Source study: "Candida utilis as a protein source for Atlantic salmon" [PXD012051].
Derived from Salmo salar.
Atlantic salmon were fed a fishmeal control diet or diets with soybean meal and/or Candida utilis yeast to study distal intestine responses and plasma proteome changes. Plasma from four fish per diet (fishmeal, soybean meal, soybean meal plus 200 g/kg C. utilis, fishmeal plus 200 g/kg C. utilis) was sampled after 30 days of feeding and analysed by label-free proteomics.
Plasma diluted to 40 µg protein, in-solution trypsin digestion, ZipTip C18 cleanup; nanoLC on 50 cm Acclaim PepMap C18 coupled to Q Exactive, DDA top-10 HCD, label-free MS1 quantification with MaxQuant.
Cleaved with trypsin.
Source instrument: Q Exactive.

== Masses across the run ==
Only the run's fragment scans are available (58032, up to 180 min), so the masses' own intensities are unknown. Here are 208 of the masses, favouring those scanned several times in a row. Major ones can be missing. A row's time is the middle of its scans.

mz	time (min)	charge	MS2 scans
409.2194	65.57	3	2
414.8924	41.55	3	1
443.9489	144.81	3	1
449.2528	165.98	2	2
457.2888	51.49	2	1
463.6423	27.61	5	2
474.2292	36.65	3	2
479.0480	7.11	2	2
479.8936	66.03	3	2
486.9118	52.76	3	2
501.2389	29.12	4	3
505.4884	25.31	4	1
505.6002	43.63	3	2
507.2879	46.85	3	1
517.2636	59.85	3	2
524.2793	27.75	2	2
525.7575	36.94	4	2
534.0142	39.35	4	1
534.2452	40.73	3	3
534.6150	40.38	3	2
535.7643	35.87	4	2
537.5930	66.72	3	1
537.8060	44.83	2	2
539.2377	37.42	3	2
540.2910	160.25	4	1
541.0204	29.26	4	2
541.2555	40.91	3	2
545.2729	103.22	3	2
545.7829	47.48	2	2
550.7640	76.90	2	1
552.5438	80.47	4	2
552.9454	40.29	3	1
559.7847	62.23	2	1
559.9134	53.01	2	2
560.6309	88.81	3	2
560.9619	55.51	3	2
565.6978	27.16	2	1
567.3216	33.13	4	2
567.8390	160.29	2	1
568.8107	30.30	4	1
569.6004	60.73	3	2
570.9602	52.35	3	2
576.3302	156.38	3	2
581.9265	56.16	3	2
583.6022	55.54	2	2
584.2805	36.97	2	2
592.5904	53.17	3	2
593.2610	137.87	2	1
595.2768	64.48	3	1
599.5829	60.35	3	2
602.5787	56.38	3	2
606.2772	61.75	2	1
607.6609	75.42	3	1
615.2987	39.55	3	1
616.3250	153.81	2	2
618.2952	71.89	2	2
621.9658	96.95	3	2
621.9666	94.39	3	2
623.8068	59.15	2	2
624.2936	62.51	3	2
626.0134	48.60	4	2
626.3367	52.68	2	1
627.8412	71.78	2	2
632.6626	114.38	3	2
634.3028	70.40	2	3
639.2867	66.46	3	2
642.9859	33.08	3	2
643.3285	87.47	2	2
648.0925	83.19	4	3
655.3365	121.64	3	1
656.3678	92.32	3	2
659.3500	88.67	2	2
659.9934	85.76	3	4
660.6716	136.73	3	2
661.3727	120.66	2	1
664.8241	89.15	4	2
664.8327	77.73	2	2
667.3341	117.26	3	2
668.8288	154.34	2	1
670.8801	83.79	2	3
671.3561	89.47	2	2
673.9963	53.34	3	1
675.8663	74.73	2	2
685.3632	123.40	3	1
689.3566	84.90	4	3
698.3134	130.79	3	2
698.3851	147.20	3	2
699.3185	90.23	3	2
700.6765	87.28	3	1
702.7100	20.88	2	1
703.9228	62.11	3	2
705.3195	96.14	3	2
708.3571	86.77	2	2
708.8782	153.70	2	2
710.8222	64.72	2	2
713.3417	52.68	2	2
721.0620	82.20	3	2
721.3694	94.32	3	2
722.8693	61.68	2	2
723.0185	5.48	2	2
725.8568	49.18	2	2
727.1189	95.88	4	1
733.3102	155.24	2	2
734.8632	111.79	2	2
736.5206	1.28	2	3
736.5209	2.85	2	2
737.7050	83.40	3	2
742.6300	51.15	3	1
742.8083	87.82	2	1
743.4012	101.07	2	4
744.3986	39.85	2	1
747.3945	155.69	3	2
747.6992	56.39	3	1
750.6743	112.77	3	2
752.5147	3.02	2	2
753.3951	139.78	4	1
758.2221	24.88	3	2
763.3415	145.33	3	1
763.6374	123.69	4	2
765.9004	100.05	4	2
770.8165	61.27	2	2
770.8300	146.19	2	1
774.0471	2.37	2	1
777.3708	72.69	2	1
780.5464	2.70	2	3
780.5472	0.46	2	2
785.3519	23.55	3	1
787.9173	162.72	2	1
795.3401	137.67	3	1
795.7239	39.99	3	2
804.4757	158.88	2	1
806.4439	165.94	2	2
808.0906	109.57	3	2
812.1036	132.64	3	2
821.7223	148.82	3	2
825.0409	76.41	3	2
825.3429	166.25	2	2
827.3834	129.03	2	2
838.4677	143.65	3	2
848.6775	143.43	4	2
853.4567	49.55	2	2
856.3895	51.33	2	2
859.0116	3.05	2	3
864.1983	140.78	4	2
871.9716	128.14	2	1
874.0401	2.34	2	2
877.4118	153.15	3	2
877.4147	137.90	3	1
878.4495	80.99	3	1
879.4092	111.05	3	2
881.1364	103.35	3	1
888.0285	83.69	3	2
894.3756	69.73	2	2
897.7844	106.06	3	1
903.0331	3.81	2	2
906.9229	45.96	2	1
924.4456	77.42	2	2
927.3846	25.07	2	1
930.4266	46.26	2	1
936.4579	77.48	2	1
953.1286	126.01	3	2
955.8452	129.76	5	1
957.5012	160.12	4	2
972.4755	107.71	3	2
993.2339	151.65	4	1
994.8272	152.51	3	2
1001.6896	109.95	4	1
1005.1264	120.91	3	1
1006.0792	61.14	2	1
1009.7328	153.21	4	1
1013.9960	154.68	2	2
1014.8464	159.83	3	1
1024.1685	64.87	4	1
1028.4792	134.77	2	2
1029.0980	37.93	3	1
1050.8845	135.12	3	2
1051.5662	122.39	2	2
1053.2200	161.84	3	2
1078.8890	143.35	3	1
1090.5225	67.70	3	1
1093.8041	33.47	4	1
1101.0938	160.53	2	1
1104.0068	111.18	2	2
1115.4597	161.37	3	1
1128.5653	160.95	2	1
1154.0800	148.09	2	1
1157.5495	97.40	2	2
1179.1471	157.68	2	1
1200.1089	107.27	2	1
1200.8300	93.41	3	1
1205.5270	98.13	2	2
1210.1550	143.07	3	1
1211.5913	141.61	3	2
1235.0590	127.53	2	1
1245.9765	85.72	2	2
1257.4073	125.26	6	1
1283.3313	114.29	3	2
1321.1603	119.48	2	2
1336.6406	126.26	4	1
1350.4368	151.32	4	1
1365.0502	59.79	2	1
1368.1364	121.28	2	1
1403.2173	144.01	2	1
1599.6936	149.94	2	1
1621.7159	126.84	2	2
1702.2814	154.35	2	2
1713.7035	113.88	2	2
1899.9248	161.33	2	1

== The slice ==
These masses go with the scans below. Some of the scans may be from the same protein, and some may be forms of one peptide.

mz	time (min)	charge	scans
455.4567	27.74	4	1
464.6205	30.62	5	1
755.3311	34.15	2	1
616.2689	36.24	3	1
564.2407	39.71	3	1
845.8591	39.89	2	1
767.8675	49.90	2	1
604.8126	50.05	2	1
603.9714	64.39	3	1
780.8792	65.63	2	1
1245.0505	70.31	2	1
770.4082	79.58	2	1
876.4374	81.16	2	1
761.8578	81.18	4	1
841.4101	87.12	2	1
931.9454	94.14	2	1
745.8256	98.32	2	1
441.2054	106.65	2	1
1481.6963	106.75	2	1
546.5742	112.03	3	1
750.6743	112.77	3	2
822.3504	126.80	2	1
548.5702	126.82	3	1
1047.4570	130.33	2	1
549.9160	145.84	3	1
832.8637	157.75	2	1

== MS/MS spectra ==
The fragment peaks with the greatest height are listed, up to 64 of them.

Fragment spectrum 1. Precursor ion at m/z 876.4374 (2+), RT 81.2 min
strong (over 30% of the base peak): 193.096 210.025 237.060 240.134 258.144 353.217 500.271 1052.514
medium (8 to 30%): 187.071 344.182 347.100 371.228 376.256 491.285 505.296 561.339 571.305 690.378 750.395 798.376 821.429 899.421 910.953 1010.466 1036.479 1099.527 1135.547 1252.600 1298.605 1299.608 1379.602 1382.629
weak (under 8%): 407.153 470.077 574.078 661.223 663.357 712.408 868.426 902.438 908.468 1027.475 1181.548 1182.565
Peak annotations: y5 = 505.30, y7 = 663.36, y8 = 750.40, y9 = 821.43, y10 = 908.47, y12 = 1052.51, y13 = 1181.55, y14 = 1252.60, y17++ = 798.38, b2 = 258.14, b3 = 371.23, b4 = 500.27, b5 = 571.31, b2-H2O = 240.13, b3-H2O = 353.22, int. TLE = 344.18
Interpretation: [Carbamyl]-LTLEAEGSSASSAATVSK
Match probability: 0.85
Source protein: Fibrinogen alpha chain (LOC106578169, A0A1S3N9Y0)

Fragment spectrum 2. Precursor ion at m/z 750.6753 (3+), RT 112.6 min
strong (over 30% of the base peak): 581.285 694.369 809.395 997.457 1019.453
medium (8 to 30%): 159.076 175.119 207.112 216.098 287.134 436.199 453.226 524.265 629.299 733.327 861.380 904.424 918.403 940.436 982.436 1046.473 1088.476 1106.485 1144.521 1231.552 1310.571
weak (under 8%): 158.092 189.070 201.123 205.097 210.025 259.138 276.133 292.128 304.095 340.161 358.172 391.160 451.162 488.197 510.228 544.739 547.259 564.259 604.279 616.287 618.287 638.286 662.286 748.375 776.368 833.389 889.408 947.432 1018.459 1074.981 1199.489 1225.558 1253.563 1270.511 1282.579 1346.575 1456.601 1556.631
Peak annotations: y1 = 175.12, y3 = 453.23, y4 = 524.27, y5 = 581.29, y6 = 694.37, y7 = 809.40, y8 = 940.44, y9 = 997.46, y10 = 1144.52, y11 = 1231.55, y11++ = 616.29, y12 = 1346.58, y16++ = 889.41, y18++ = 982.44, y20++ = 1046.47, y21++ = 1074.98, b2 = 159.08, b3 = 216.10, b4 = 287.13, b5 = 358.17, b7 = 629.30, b8 = 776.37, b9 = 833.39, b10 = 904.42, b11 = 1019.45, b11++ = 510.23, b12 = 1106.49, b13 = 1253.56, b14 = 1310.57, b16 = 1556.63, y1-NH3 = 158.09, y3-NH3 = 436.20, y5-NH3 = 564.26, b5-H2O = 340.16, b12-H2O = 1088.48, b12-H2O++ = 544.74, a4 = 259.14, a8 = 748.38, a13 = 1225.56, a14 = 1282.58, int. GM = 189.07, int. FG = 205.10, int. FGA = 276.13, int. SFG = 292.13, int. GMD = 304.10, int. FGAD = 391.16, int. FGMD = 451.16
Interpretation: TGGAADRFGADSFGMDLGAFMR
Match probability: 0.99
Source protein: Fibrinogen alpha chain (LOC106578169, A0A1S3N9Y0)

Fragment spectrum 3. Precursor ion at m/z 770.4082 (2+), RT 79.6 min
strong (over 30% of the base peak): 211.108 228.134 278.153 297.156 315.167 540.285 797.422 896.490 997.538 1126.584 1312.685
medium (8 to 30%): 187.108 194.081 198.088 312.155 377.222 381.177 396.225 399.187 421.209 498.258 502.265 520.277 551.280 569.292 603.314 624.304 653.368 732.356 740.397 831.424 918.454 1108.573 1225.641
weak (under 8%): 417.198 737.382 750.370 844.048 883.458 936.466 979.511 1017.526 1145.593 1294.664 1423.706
Peak annotations: y2 = 278.15, y3 = 377.22, y4 = 540.29, y5 = 653.37, y6 = 740.40, y7 = 797.42, y8 = 896.49, y9 = 997.54, y10 = 1126.58, y11 = 1225.64, y12 = 1312.69, b2 = 228.13, b3 = 315.17, y10-H2O = 1108.57, y12-H2O = 1294.66, y13-NH3 = 1423.71, b2-NH3 = 211.11, b3-H2O = 297.16, b4-H2O = 396.23, b11-H2O = 1145.59, int. SV = 187.11, int. SVET = 417.20, int. GSLY = 421.21
Interpretation: VQSVETVGSLYVMK
Match probability: 0.99
Source protein: Fibrinogen alpha chain (LOC106578169, A0A1S3N9Y0)

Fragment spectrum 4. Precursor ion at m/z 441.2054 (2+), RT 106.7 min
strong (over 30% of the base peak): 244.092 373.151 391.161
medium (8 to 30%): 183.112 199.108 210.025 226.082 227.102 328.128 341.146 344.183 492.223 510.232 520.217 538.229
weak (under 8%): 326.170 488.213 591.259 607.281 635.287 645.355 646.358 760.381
Peak annotations: y3 = 344.18, b2 = 244.09, b3 = 391.16, b4 = 538.23, b5 = 635.29, y3-H2O = 326.17, b2-H2O = 226.08, b3-H2O = 373.15, b4-H2O = 520.22, a4 = 510.23, int. PE-CO = 199.11, int. PE = 227.10
Interpretation: QDFFPEV
Match probability: 0.90
Source protein: Fibrinogen alpha chain (LOC106578169, A0A1S3N9Y0)

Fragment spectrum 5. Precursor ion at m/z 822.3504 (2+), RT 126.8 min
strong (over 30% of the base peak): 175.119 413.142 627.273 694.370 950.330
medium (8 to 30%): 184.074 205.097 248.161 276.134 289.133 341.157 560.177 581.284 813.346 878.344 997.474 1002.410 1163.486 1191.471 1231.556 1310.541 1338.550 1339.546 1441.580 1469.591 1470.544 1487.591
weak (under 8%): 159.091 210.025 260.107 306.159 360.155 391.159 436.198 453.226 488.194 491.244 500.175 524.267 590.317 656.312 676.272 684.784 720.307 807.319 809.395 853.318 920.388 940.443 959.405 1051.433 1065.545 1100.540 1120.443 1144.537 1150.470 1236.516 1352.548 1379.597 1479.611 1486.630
Against scan 2, the neutral mass is about 606.32 Da lighter. Recurring here: scan 2's y4, y5, y6, y7, y8, y9, y10 and y11. Shifted by that mass: scan 2's b11 to 413.14 (b4 here), b12 to 500.18 (b5 here), b16 to 950.33 (b9 here).
Peak annotations: y1 = 175.12, y2 = 306.16, y3 = 453.23, y4 = 524.27, y5 = 581.28, y6 = 694.37, y7 = 809.40, y8 = 940.44, y9 = 997.47, y10 = 1144.54, y11 = 1231.56, y12++ = 684.78, y13++ = 720.31, b2 = 205.10, b3 = 276.13, b4 = 413.14, b5 = 500.18, b9 = 950.33, b11 = 1120.44, b12 = 1191.47, b13 = 1338.55, b14 = 1469.59, y2-NH3 = 289.13, y3-NH3 = 436.20, y12-NH3++ = 676.27, y14-NH3 = 1479.61, a12 = 1163.49, a13 = 1310.54, a14 = 1441.58, parent-H2O++ = 813.35, int. MDL = 360.16, b13 isotope = 1339.55
Interpretation: FGADSFGMDLGAFMR with a sodium ion in place of a proton (+21.982 Da); the site is not settled
Match probability: 0.90
Source protein: Fibrinogen alpha chain (LOC106578169, A0A1S3N9Y0)

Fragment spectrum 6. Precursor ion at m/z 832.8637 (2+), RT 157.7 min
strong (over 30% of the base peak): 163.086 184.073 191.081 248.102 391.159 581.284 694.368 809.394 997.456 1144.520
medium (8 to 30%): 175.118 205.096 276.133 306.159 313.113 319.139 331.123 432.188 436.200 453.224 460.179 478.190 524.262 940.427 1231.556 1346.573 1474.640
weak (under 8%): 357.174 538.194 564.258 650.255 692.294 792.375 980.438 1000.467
Compared with scan 5, this peptide measures about 21.03 Da heavier. Recurring here: that scan's y4, y5, y6, y7, y8, y9, y10 and y11.
Peak annotations: y1 = 175.12, y2 = 306.16, y3 = 453.22, y4 = 524.26, y5 = 581.28, y6 = 694.37, y7 = 809.39, y8 = 940.43, y9 = 997.46, y10 = 1144.52, y11 = 1231.56, y12 = 1346.57, y14 = 1474.64, b1 = 191.08, b2 = 248.10, b3 = 319.14, y3-NH3 = 436.20, y5-NH3 = 564.26, y7-NH3 = 792.38, y9-NH3 = 980.44, b6-H2O = 650.26, a1 = 163.09, int. FG = 205.10, int. GAF = 276.13, int. GADS = 331.12, int. DLGA = 357.17
Interpretation: [Carbamyl]-FGADSFGMDLGAFMR
Match probability: 0.85
Source protein: Fibrinogen alpha chain (LOC106578169, A0A1S3N9Y0)

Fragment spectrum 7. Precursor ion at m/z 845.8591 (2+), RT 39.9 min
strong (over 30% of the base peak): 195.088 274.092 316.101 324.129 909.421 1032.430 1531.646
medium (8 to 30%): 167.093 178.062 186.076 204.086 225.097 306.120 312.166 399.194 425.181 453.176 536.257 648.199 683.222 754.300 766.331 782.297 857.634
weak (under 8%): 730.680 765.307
Peak annotations: y3 = 312.17, y4 = 399.19, y5 = 536.26, y8 = 909.42, b2 = 195.09, b3 = 324.13, b4 = 453.18, b6 = 683.22, b7 = 782.30, b3-H2O = 306.12, a2 = 167.09, a7 = 754.30, int. HS = 225.10
Interpretation: GHEEDDVPEFHSHGV
Match probability: 0.99
Source protein: Fibrinogen alpha chain (LOC106578169, A0A1S3N9Y0)

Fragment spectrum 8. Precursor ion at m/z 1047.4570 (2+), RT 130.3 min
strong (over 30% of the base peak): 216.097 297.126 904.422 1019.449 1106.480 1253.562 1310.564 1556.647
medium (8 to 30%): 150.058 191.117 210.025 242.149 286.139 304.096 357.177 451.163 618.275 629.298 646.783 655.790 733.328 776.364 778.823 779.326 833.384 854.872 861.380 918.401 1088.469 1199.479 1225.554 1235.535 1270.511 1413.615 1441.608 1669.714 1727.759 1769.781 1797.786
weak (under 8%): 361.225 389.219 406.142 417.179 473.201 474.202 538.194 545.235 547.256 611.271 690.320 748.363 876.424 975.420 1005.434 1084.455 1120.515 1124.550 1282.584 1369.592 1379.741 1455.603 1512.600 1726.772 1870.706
Relative to scan 2, the neutral mass is about 156.10 Da lighter. Recurring here: scan 2's b8, b9, b10, b11, b12, b13, b14 and b16. Shifted by that mass: scan 2's y3 to 297.13 (y2 here).
Peak annotations: y1 = 150.06, y2 = 297.13, b3 = 216.10, b6 = 473.20, b7 = 629.30, b8 = 776.36, b9 = 833.38, b10 = 904.42, b11 = 1019.45, b12 = 1106.48, b13 = 1253.56, b14 = 1310.56, b14++ = 655.79, b15 = 1441.61, b16 = 1556.65, b16++ = 778.82, b17 = 1669.71, b18 = 1726.77, b19 = 1797.79, b12-H2O = 1088.47, b12-NH3++ = 545.24, b13-H2O = 1235.54, b13-H2O++ = 618.28, b14-H2O++ = 646.78, b18-H2O++ = 854.87, a10 = 876.42, a13 = 1225.55, a14 = 1282.58, a15 = 1413.62, a19 = 1769.78, int. LGA = 242.15, int. DLG = 286.14, int. GMD = 304.10, int. DLGA = 357.18, int. LGAF = 389.22, int. GMDL = 417.18, int. FGMD = 451.16, b16++ isotope = 779.33
Interpretation: TGGAADRFGADSFGMDLGAFM
Match probability: 0.99
Source protein: Fibrinogen alpha chain (LOC106578169, A0A1S3N9Y0)

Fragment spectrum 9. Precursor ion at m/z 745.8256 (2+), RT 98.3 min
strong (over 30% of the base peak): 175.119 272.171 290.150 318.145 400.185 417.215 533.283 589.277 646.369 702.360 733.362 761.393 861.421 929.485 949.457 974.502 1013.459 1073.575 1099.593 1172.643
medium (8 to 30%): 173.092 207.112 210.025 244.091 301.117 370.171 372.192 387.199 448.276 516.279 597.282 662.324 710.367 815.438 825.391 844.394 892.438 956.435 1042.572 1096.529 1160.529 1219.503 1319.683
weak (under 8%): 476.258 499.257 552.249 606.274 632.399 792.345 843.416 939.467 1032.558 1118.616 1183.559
Peak annotations: y1 = 175.12, y5 = 597.28, y6 = 710.37, y7 = 825.39, y8 = 956.44, y9 = 1013.46, y10 = 1160.53, b3 = 244.09, y5-CH4SO = 533.28, y6-CH4SO = 646.37, y7-CH4SO = 761.39, y8-CH4SO = 892.44, y9-CH4SO = 949.46, y10-CH4SO = 1096.53, y11-CH4SO = 1183.56
Interpretation: GADSFGMDLGAFM[Oxidation]R
Match probability: 0.90
Source protein: Fibrinogen alpha chain (LOC106578169, A0A1S3N9Y0)

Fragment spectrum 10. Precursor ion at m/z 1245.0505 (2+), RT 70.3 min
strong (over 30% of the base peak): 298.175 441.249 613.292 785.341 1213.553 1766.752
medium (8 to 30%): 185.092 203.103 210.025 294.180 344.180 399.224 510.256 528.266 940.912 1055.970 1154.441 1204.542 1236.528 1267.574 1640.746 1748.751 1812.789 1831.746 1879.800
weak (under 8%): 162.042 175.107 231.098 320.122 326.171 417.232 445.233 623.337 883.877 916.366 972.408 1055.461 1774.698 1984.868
Peak annotations: y2 = 294.18, y3 = 441.25, y5 = 613.29, y7 = 785.34, y22++ = 972.41, b2 = 203.10, b4 = 417.23, b2-H2O = 185.09, b3-H2O = 298.18, b4-H2O = 399.22, b5-H2O = 528.27, b20-CH4SO = 1640.75, b22-CH4SO = 1812.79, a2 = 175.11, parent-NH3++ = 1236.53, int. TE = 231.10, int. GDF = 320.12, int. ITE-H2O = 326.17, int. ITE = 344.18
Interpretation: TTITELGGGGGGGGGGM[Oxidation]RGDGDGDFFK
Match probability: 0.90
Source protein: Fibrinogen alpha chain (LOC106578169, A0A1S3N9Y0)

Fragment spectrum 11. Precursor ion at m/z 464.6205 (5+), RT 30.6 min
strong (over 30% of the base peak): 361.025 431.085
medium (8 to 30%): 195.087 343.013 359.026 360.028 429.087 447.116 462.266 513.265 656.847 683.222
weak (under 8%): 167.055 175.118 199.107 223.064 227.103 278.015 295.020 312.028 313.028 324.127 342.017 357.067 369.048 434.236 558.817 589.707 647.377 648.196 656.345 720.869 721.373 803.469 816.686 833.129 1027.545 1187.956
Compared with scan 7, this peptide measures about 628.36 Da heavier. The peaks in common include that scan's b2, b3 and b6.
Peak annotations: y1 = 175.12, y4 = 462.27, y5 = 647.38, y7 = 803.47, y11++ = 656.35, y12++ = 720.87, y13+++ = 513.27, b2 = 195.09, b3 = 324.13, b6 = 683.22, y12++ isotope = 721.37
Interpretation: GHEEDDVPEFHSHGVK[Carbamidomethyl]TSVR
Match probability: 0.90
Source protein: Fibrinogen alpha chain (LOC106578169, A0A1S3N9Y0)

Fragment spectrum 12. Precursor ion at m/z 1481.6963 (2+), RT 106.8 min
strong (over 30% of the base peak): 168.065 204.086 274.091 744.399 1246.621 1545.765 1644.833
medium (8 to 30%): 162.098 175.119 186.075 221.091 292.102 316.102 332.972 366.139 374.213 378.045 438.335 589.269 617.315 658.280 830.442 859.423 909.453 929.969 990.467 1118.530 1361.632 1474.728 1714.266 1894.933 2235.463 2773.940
Peak annotations: y1 = 175.12, y3 = 374.21, y6 = 744.40, y7 = 859.42, y8 = 990.47, y9 = 1118.53, y10 = 1246.62, y11 = 1361.63, y12 = 1474.73, y13 = 1545.77, y14 = 1644.83, y16 = 1894.93, b2 = 221.09
Interpretation: GYAEFSVDQASYVALDKQMDQLEAQR
Match probability: 0.99
Source protein: Fibrinogen alpha chain (LOC106578169, A0A1S3N9Y0)

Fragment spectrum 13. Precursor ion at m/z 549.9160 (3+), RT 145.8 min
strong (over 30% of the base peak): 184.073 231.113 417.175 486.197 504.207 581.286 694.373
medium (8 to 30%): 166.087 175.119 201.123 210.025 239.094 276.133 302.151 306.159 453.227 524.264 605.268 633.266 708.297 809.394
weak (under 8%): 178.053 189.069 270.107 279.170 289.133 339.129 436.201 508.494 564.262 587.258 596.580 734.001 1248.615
Relative to scan 5, the neutral mass is about 4.04 Da heavier. Recurring here: that scan's y1, y2, y3, y4, y5, y6 and y7. Shifted by that mass: that scan's b4 to 417.18, b5 to 504.21.
Peak annotations: y1 = 175.12, y2 = 306.16, y3 = 453.23, y4 = 524.26, y5 = 581.29, y6 = 694.37, y7 = 809.39, b2 = 231.11, b3 = 302.15, b4 = 417.18, b5 = 504.21, b7 = 708.30, y2-NH3 = 289.13, y3-NH3 = 436.20, y5-NH3 = 564.26, b5-H2O = 486.20, b6-H2O = 633.27, int. GM = 189.07, int. GAF = 276.13
Interpretation: [Delta:H(2)C(2)]-FGADSFGMDLGAFMR
Match probability: 0.90
Source protein: Fibrinogen alpha chain (LOC106578169, A0A1S3N9Y0)

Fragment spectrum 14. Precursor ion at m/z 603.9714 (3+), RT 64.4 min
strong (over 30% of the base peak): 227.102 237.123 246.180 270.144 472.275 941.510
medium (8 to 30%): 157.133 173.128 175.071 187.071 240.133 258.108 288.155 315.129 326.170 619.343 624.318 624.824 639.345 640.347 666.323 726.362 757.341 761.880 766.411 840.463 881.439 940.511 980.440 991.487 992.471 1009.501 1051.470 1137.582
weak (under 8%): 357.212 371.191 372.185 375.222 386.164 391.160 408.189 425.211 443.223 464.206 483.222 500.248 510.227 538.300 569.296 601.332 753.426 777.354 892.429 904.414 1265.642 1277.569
Peak annotations: y2 = 246.18, y3 = 375.22, y4 = 472.28, y5 = 619.34, y6 = 766.41, y7 = 881.44, y8 = 1009.50, y9 = 1137.58, y9++ = 569.30, y10 = 1265.64, y12++ = 726.36, y13++ = 761.88, b2 = 175.07, b3 = 288.16, y3-H2O = 357.21, y5-H2O = 601.33, y8-H2O = 991.49, y8-NH3 = 992.47, y10-H2O++ = 624.32, b3-H2O = 270.14, int. GE = 187.07, int. PE = 227.10, int. EQ = 258.11, int. GEQ = 315.13, int. PEV = 326.17, int. LAGE = 371.19, int. KQD = 372.19, int. AGEQ = 386.16, int. QDF = 391.16, int. GEQK = 443.22, int. QKQD = 500.25, y10-H2O++ isotope = 624.82
Interpretation: SSLAGEQKQDFFPEVK
Match probability: 0.99
Source protein: Fibrinogen alpha chain (LOC106578169, A0A1S3N9Y0)
Likely also present: TYTSLTLYSR, charge 2, m/z 602.81; its peaks: y3 = 425.21, y4 = 538.30, y5 = 639.35, y8 = 940.51

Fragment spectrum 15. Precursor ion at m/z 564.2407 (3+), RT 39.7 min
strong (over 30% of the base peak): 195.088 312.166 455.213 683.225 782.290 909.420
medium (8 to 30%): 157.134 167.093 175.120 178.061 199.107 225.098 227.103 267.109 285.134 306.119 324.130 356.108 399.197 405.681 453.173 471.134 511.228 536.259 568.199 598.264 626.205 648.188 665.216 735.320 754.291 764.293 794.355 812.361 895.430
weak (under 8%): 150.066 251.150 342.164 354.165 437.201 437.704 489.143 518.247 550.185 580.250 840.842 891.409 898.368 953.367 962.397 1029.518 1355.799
The same neutral mass as scan 7, at another charge and at about the same time. Shared peaks include that scan's b3, b4, b6, b7, y3, y4, y5 and y8.
Peak annotations: y3 = 312.17, y4 = 399.20, y5 = 536.26, y6++ = 342.16, y7 = 812.36, y8 = 909.42, y8++ = 455.21, b2 = 195.09, b3 = 324.13, b4 = 453.17, b5 = 568.20, b6 = 683.23, b7 = 782.29, y5-H2O = 518.25, y7-H2O = 794.36, y8-H2O = 891.41, b3-H2O = 306.12, b5-H2O = 550.19, b6-H2O = 665.22, a2 = 167.09, int. PE-CO = 199.11, int. HS = 225.10, int. PE = 227.10, int. HE = 267.11, int. FH = 285.13, int. EEDD = 489.14, int. PEFH = 511.23, int. PEFHS = 598.26, int. PEFHSH = 735.32
Interpretation: GHEEDDVPEFHSHGV
Match probability: 0.99
Source protein: Fibrinogen alpha chain (LOC106578169, A0A1S3N9Y0)

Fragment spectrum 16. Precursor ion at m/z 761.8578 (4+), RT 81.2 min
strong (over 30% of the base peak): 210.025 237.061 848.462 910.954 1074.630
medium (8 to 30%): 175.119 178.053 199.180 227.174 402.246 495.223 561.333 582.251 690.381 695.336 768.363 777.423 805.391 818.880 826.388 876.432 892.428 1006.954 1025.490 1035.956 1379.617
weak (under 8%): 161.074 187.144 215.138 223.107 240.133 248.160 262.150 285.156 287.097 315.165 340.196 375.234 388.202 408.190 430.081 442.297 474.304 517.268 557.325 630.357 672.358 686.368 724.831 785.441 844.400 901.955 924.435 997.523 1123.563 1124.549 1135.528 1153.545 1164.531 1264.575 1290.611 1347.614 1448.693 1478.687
Peak annotations: y2 = 248.16, y3 = 408.19, y4 = 495.22, y5 = 582.25, y6 = 695.34, y8 = 924.44, y9 = 1025.49, y10 = 1153.55, y11 = 1290.61, y12 = 1347.61, y13 = 1448.69, y13++ = 724.83, y14++ = 768.36, y15++ = 818.88, y16++ = 892.43, y19++ = 1006.95, y22++ = 1135.53, y7-H2O = 805.39, int. GGLG = 285.16, int. GGGD = 287.10, int. GLGS = 315.17
Interpretation: GM[Oxidation]GGLGGGLGSLGGGDFTSTGHQTTQISSC[Carbamidomethyl]TK as its M+2 isotope
Match probability: 0.99
Source protein: Fibrinogen alpha chain (LOC106578169, A0A1S3N9Y0)

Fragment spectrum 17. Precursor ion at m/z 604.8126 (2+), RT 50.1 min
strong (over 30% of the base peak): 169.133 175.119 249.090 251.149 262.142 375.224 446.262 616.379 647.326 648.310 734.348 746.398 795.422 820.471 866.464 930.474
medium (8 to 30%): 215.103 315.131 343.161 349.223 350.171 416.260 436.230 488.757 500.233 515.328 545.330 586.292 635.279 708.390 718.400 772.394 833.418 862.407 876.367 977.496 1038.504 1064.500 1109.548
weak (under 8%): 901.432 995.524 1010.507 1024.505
Peak annotations: y2 = 262.14, y3 = 375.22, y4 = 446.26, y5 = 545.33, y6 = 708.39, y7 = 795.42, y8 = 866.46, y10 = 1109.55, b2 = 215.10, b3 = 343.16, y9-NH3 = 977.50, y9-H2O++ = 488.76, int. DQA = 315.13, int. SYV = 350.17
Interpretation: VDQASYVALDK
Match probability: 0.99
Source protein: Fibrinogen alpha chain (LOC106578169, A0A1S3N9Y0)

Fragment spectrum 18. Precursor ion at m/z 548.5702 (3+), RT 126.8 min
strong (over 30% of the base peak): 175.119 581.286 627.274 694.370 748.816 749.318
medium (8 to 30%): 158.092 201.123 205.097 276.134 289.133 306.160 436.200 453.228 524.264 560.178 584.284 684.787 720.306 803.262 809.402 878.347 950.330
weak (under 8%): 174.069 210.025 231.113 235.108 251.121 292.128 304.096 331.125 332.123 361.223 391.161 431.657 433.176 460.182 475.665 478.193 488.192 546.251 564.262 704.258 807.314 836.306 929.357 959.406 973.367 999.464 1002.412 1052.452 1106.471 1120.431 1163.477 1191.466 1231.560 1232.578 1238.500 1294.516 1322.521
Same neutral mass and time as scan 5, whose y3, y4, y5, y6, y7, y11, y12++ and y13++ recur. So it is probably the same peptide, although on its own this scan gives no match.
Peak annotations: none
Interpretation: none found

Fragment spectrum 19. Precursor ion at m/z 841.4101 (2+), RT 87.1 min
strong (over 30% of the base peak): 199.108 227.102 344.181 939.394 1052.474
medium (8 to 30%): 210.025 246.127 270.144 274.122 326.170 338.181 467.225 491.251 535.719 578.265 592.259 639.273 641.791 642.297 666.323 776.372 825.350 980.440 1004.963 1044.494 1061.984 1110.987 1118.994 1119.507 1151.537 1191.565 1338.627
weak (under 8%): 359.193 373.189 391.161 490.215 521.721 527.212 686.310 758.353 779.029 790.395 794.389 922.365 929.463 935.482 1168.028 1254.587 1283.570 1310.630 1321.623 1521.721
Against scan 4, the neutral mass is about 800.41 Da heavier. Recurring here: scan 4's y3. Shifted by that mass: scan 4's b2 to 1044.49 (b10 here), b3 to 1191.57 (b11 here), b4 to 1338.63 (b12 here).
Peak annotations: y3 = 344.18, y4 = 491.25, b4 = 359.19, b9 = 929.46, b10 = 1044.49, b11 = 1191.57, b12 = 1338.63, y3-H2O = 326.17, b3-H2O = 270.14, a12 = 1310.63, int. QDF = 391.16
Interpretation: SSLAGEQKQDFFPEV
Match probability: 0.90
Source protein: Fibrinogen alpha chain (LOC106578169, A0A1S3N9Y0)

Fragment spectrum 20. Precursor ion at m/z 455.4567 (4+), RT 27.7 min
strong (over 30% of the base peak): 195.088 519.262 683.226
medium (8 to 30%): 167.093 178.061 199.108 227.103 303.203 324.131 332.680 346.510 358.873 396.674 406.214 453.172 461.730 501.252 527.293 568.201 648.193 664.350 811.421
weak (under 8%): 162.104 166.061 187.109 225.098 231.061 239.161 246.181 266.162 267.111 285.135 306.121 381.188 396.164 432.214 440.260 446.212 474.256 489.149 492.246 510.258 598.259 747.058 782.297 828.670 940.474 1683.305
Against scan 7, this peptide measures about 128.09 Da heavier. Recurring here: that scan's b2, b3, b4, b6 and b7. Shifted by that mass: that scan's y3 to 440.26 (y4 here), y4 to 527.29 (y5 here), y5 to 664.35 (y6 here).
Peak annotations: y2 = 246.18, y3 = 303.20, y4 = 440.26, y5 = 527.29, y6 = 664.35, y6++ = 332.68, y7 = 811.42, y7++ = 406.21, y9++ = 519.26, y9+++ = 346.51, b2 = 195.09, b3 = 324.13, b4 = 453.17, b5 = 568.20, b6 = 683.23, b7 = 782.30, y8-H2O++ = 461.73, b3-H2O = 306.12, a2 = 167.09, int. PE-CO = 199.11, int. HS = 225.10, int. PE = 227.10, int. DD = 231.06, int. FH = 285.14, int. SHGV = 381.19, int. EEDD = 489.15, int. PEFHS = 598.26
Interpretation: GHEEDDVPEFHSHGVK
Match probability: 0.99
Source protein: Fibrinogen alpha chain (LOC106578169, A0A1S3N9Y0)

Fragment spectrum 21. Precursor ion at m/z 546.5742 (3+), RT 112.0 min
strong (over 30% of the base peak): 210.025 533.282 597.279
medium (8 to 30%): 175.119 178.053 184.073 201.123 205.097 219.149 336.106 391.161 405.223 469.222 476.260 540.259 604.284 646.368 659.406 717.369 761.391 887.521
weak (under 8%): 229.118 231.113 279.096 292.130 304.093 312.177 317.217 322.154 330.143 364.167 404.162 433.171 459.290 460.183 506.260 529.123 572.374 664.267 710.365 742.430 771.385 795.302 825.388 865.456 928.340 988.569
Relative to scan 9, this peptide measures about 147.06 Da heavier. Recurring here: that scan's y1, y5, y6 and y7. Shifted by that mass: that scan's b3 to 391.16 (b4 here).
Peak annotations: y1 = 175.12, y2 = 322.15, y3 = 469.22, y4 = 540.26, y5 = 597.28, y6 = 710.37, y7 = 825.39, b2 = 205.10, b4 = 391.16, y3-CH4SO = 405.22, y4-CH4SO = 476.26, y5-CH4SO = 533.28, y6-CH4SO = 646.37, y7-CH4SO = 761.39, b5-H2O = 460.18, b7-H2O = 664.27, int. SFG = 292.13, int. GMD = 304.09
Interpretation: FGADSFGMDLGAFM[Oxidation]R
Match probability: 0.99
Source protein: Fibrinogen alpha chain (LOC106578169, A0A1S3N9Y0)

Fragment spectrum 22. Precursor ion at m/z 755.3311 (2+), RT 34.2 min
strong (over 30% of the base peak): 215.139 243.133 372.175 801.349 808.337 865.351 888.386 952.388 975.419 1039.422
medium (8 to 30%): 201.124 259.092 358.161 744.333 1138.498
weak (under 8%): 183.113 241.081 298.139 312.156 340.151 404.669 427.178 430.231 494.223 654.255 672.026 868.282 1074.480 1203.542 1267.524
Peak annotations: y4 = 494.22, y5 = 654.26, y7 = 808.34, y7++ = 404.67, y8 = 865.35, y9 = 952.39, y10 = 1039.42, y11 = 1138.50, y12 = 1267.52, b2 = 243.13, b3 = 372.18, y4-CH4SO = 430.23, y7-CH4SO = 744.33, y8-CH4SO = 801.35, y9-CH4SO = 888.39, y10-CH4SO = 975.42, y11-CH4SO = 1074.48, a2 = 215.14, int. EE-H2O = 241.08, int. EE = 259.09, int. EEV-H2O = 340.15, int. EEV = 358.16
Interpretation: IEEVSSGPGC[Carbamidomethyl]EAM[Oxidation]K
Match probability: 0.99
Source protein: Fibrinogen alpha chain (LOC106578169, A0A1S3N9Y0)

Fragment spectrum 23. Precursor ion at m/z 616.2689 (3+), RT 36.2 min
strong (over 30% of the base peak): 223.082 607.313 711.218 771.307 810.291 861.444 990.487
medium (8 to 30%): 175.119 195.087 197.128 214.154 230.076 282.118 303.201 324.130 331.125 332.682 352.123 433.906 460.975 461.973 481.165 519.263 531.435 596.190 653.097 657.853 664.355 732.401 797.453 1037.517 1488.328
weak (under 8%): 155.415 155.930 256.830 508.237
Compared with scan 20, this peptide measures about 27.99 Da heavier. Recurring here: that scan's y3, y6, y6++ and y9++. Shifted by that mass: scan 20's b2 to 223.08, b3 to 352.12, b4 to 481.17, b5 to 596.19, b6 to 711.22.
Peak annotations: y3 = 303.20, y6 = 664.36, y6++ = 332.68, y9 = 1037.52, y9++ = 519.26, b2 = 223.08, b3 = 352.12, b4 = 481.17, b5 = 596.19, b6 = 711.22, b7 = 810.29, a2 = 195.09, a3 = 324.13, int. VP = 197.13, int. SHG = 282.12
Interpretation: [Formyl]-GHEEDDVPEFHSHGVK
Match probability: 0.80
Source protein: Fibrinogen alpha chain (LOC106578169, A0A1S3N9Y0), if the peptide is right

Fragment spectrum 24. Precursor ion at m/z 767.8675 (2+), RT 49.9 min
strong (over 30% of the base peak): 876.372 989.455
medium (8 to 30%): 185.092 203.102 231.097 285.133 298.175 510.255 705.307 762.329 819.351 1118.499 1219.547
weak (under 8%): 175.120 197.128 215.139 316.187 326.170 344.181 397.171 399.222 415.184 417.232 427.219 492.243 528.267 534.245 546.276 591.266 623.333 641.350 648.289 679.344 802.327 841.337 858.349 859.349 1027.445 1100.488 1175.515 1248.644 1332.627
Peak annotations: y1 = 175.12, y6 = 534.25, y7 = 591.27, y8 = 648.29, y9 = 705.31, y10 = 762.33, y11 = 819.35, y12 = 876.37, y13 = 989.46, y14 = 1118.50, y15 = 1219.55, y16 = 1332.63, b2 = 203.10, b3 = 316.19, b4 = 417.23, b5 = 546.28, y11-NH3 = 802.33, y12-NH3 = 859.35, y14-H2O = 1100.49, b2-H2O = 185.09, b3-H2O = 298.18, b4-H2O = 399.22, b5-H2O = 528.27, b6-H2O = 641.35, int. TI-H2O = 197.13, int. TI = 215.14, int. TE = 231.10, int. ITE-H2O = 326.17, int. ITE = 344.18
Interpretation: TTITELGGGGGGGGGGMR
Match probability: 0.99
Source protein: Fibrinogen alpha chain (LOC106578169, A0A1S3N9Y0)

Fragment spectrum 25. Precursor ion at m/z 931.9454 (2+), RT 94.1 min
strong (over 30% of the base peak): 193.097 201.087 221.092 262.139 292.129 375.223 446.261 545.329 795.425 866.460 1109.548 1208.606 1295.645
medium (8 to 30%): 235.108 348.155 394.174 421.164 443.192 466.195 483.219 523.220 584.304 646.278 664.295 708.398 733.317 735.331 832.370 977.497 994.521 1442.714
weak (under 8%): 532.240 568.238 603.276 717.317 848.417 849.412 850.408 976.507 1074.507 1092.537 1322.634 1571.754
Compared with scan 17, the neutral mass is about 654.27 Da heavier. The peaks in common include scan 17's y2, y3, y4, y5, y6, y7, y8 and y10.
Peak annotations: y2 = 262.14, y3 = 375.22, y4 = 446.26, y5 = 545.33, y6 = 708.40, y7 = 795.43, y8 = 866.46, y9 = 994.52, y10 = 1109.55, y11 = 1208.61, y12 = 1295.65, y13 = 1442.71, y14 = 1571.75, b2 = 221.09, b3 = 292.13, b5 = 568.24, y9-H2O = 976.51, y9-NH3 = 977.50, a2 = 193.10, int. AE = 201.09, int. YA = 235.11, int. AEF = 348.16
Interpretation: GYAEFSVDQASYVALDK
Match probability: 0.99
Source protein: Fibrinogen alpha chain (LOC106578169, A0A1S3N9Y0)

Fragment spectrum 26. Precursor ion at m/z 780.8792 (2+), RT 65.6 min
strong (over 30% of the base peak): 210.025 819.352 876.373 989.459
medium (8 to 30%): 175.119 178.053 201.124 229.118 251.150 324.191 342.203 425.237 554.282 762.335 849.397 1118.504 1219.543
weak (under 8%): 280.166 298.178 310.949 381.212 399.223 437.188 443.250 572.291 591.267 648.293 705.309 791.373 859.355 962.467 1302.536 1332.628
Compared with scan 24, this peptide measures about 26.02 Da heavier. Shared peaks include that scan's y9, y10, y11, y12, y13, y14, y15 and y16. Shifted by that mass: scan 24's b2 to 229.12, b3 to 342.20, b4 to 443.25, b5 to 572.29.
Peak annotations: y1 = 175.12, y7 = 591.27, y8 = 648.29, y9 = 705.31, y10 = 762.34, y11 = 819.35, y12 = 876.37, y13 = 989.46, y14 = 1118.50, y15 = 1219.54, y16 = 1332.63, b2 = 229.12, b3 = 342.20, b4 = 443.25, b5 = 572.29, y12-NH3 = 859.36, b3-H2O = 324.19, b4-H2O = 425.24, b5-H2O = 554.28, a2 = 201.12
Interpretation: [Delta:H(2)C(2)]-TTITELGGGGGGGGGGMR
Match probability: 0.80
Source protein: Fibrinogen alpha chain (LOC106578169, A0A1S3N9Y0), if the peptide is right

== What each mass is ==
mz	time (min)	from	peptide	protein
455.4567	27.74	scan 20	GHEEDDVPEFHSHGVK	Fibrinogen alpha chain (A0A1S3N9Y0)
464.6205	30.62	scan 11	GHEEDDVPEFHSHGVK[Carbamidomethyl]TSVR	Fibrinogen alpha chain (A0A1S3N9Y0)
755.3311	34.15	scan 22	IEEVSSGPGC[Carbamidomethyl]EAM[Oxidation]K	Fibrinogen alpha chain (A0A1S3N9Y0)
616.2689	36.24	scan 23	[Formyl]-GHEEDDVPEFHSHGVK (uncertain)	Fibrinogen alpha chain (A0A1S3N9Y0), if the peptide is right
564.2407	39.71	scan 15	GHEEDDVPEFHSHGV	Fibrinogen alpha chain (A0A1S3N9Y0)
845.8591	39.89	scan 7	GHEEDDVPEFHSHGV	Fibrinogen alpha chain (A0A1S3N9Y0)
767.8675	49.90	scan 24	TTITELGGGGGGGGGGMR	Fibrinogen alpha chain (A0A1S3N9Y0)
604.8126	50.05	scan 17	VDQASYVALDK	Fibrinogen alpha chain (A0A1S3N9Y0)
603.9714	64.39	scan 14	SSLAGEQKQDFFPEVK	Fibrinogen alpha chain (A0A1S3N9Y0)
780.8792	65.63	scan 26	[Delta:H(2)C(2)]-TTITELGGGGGGGGGGMR (uncertain)	Fibrinogen alpha chain (A0A1S3N9Y0), if the peptide is right
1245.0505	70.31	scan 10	TTITELGGGGGGGGGGM[Oxidation]RGDGDGDFFK	Fibrinogen alpha chain (A0A1S3N9Y0)
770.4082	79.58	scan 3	VQSVETVGSLYVMK	Fibrinogen alpha chain (A0A1S3N9Y0)
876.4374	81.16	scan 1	[Carbamyl]-LTLEAEGSSASSAATVSK	Fibrinogen alpha chain (A0A1S3N9Y0)
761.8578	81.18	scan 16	GM[Oxidation]GGLGGGLGSLGGGDFTSTGHQTTQISSC[Carbamidomethyl]TK as its M+2 isotope	Fibrinogen alpha chain (A0A1S3N9Y0)
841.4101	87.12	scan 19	SSLAGEQKQDFFPEV	Fibrinogen alpha chain (A0A1S3N9Y0)
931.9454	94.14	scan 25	GYAEFSVDQASYVALDK	Fibrinogen alpha chain (A0A1S3N9Y0)
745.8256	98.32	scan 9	GADSFGMDLGAFM[Oxidation]R	Fibrinogen alpha chain (A0A1S3N9Y0)
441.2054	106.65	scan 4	QDFFPEV	Fibrinogen alpha chain (A0A1S3N9Y0)
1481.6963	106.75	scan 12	GYAEFSVDQASYVALDKQMDQLEAQR	Fibrinogen alpha chain (A0A1S3N9Y0)
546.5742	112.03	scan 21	FGADSFGMDLGAFM[Oxidation]R	Fibrinogen alpha chain (A0A1S3N9Y0)
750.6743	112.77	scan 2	TGGAADRFGADSFGMDLGAFMR	Fibrinogen alpha chain (A0A1S3N9Y0)
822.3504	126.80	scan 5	FGADSFGMDLGAFMR, carrying a sodium ion in place of a proton (+21.982 Da) at an undetermined site	Fibrinogen alpha chain (A0A1S3N9Y0)
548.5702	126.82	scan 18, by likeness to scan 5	FGADSFGMDLGAFMR plus a sodium ion in place of a proton (+21.982 Da), site not determined	Fibrinogen alpha chain (A0A1S3N9Y0)
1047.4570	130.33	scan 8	TGGAADRFGADSFGMDLGAFM	Fibrinogen alpha chain (A0A1S3N9Y0)
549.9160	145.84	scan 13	[Delta:H(2)C(2)]-FGADSFGMDLGAFMR	Fibrinogen alpha chain (A0A1S3N9Y0)
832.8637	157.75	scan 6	[Carbamyl]-FGADSFGMDLGAFMR	Fibrinogen alpha chain (A0A1S3N9Y0)

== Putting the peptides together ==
- Scans 1, 2, 3, 4, 5, 6, 7, 8, 9, 10, 11, 12, 13, 14, 15, 16, 17, 19, 20, 21, 22, 24 and 25: 19 peptides of Fibrinogen alpha chain (LOC106578169, A0A1S3N9Y0). These scans cover residues 183-222, 237-252, 256-273, 310-368, 385-398 and 446-487 of its 503 residues. Scans 23 and 26 may belong here too.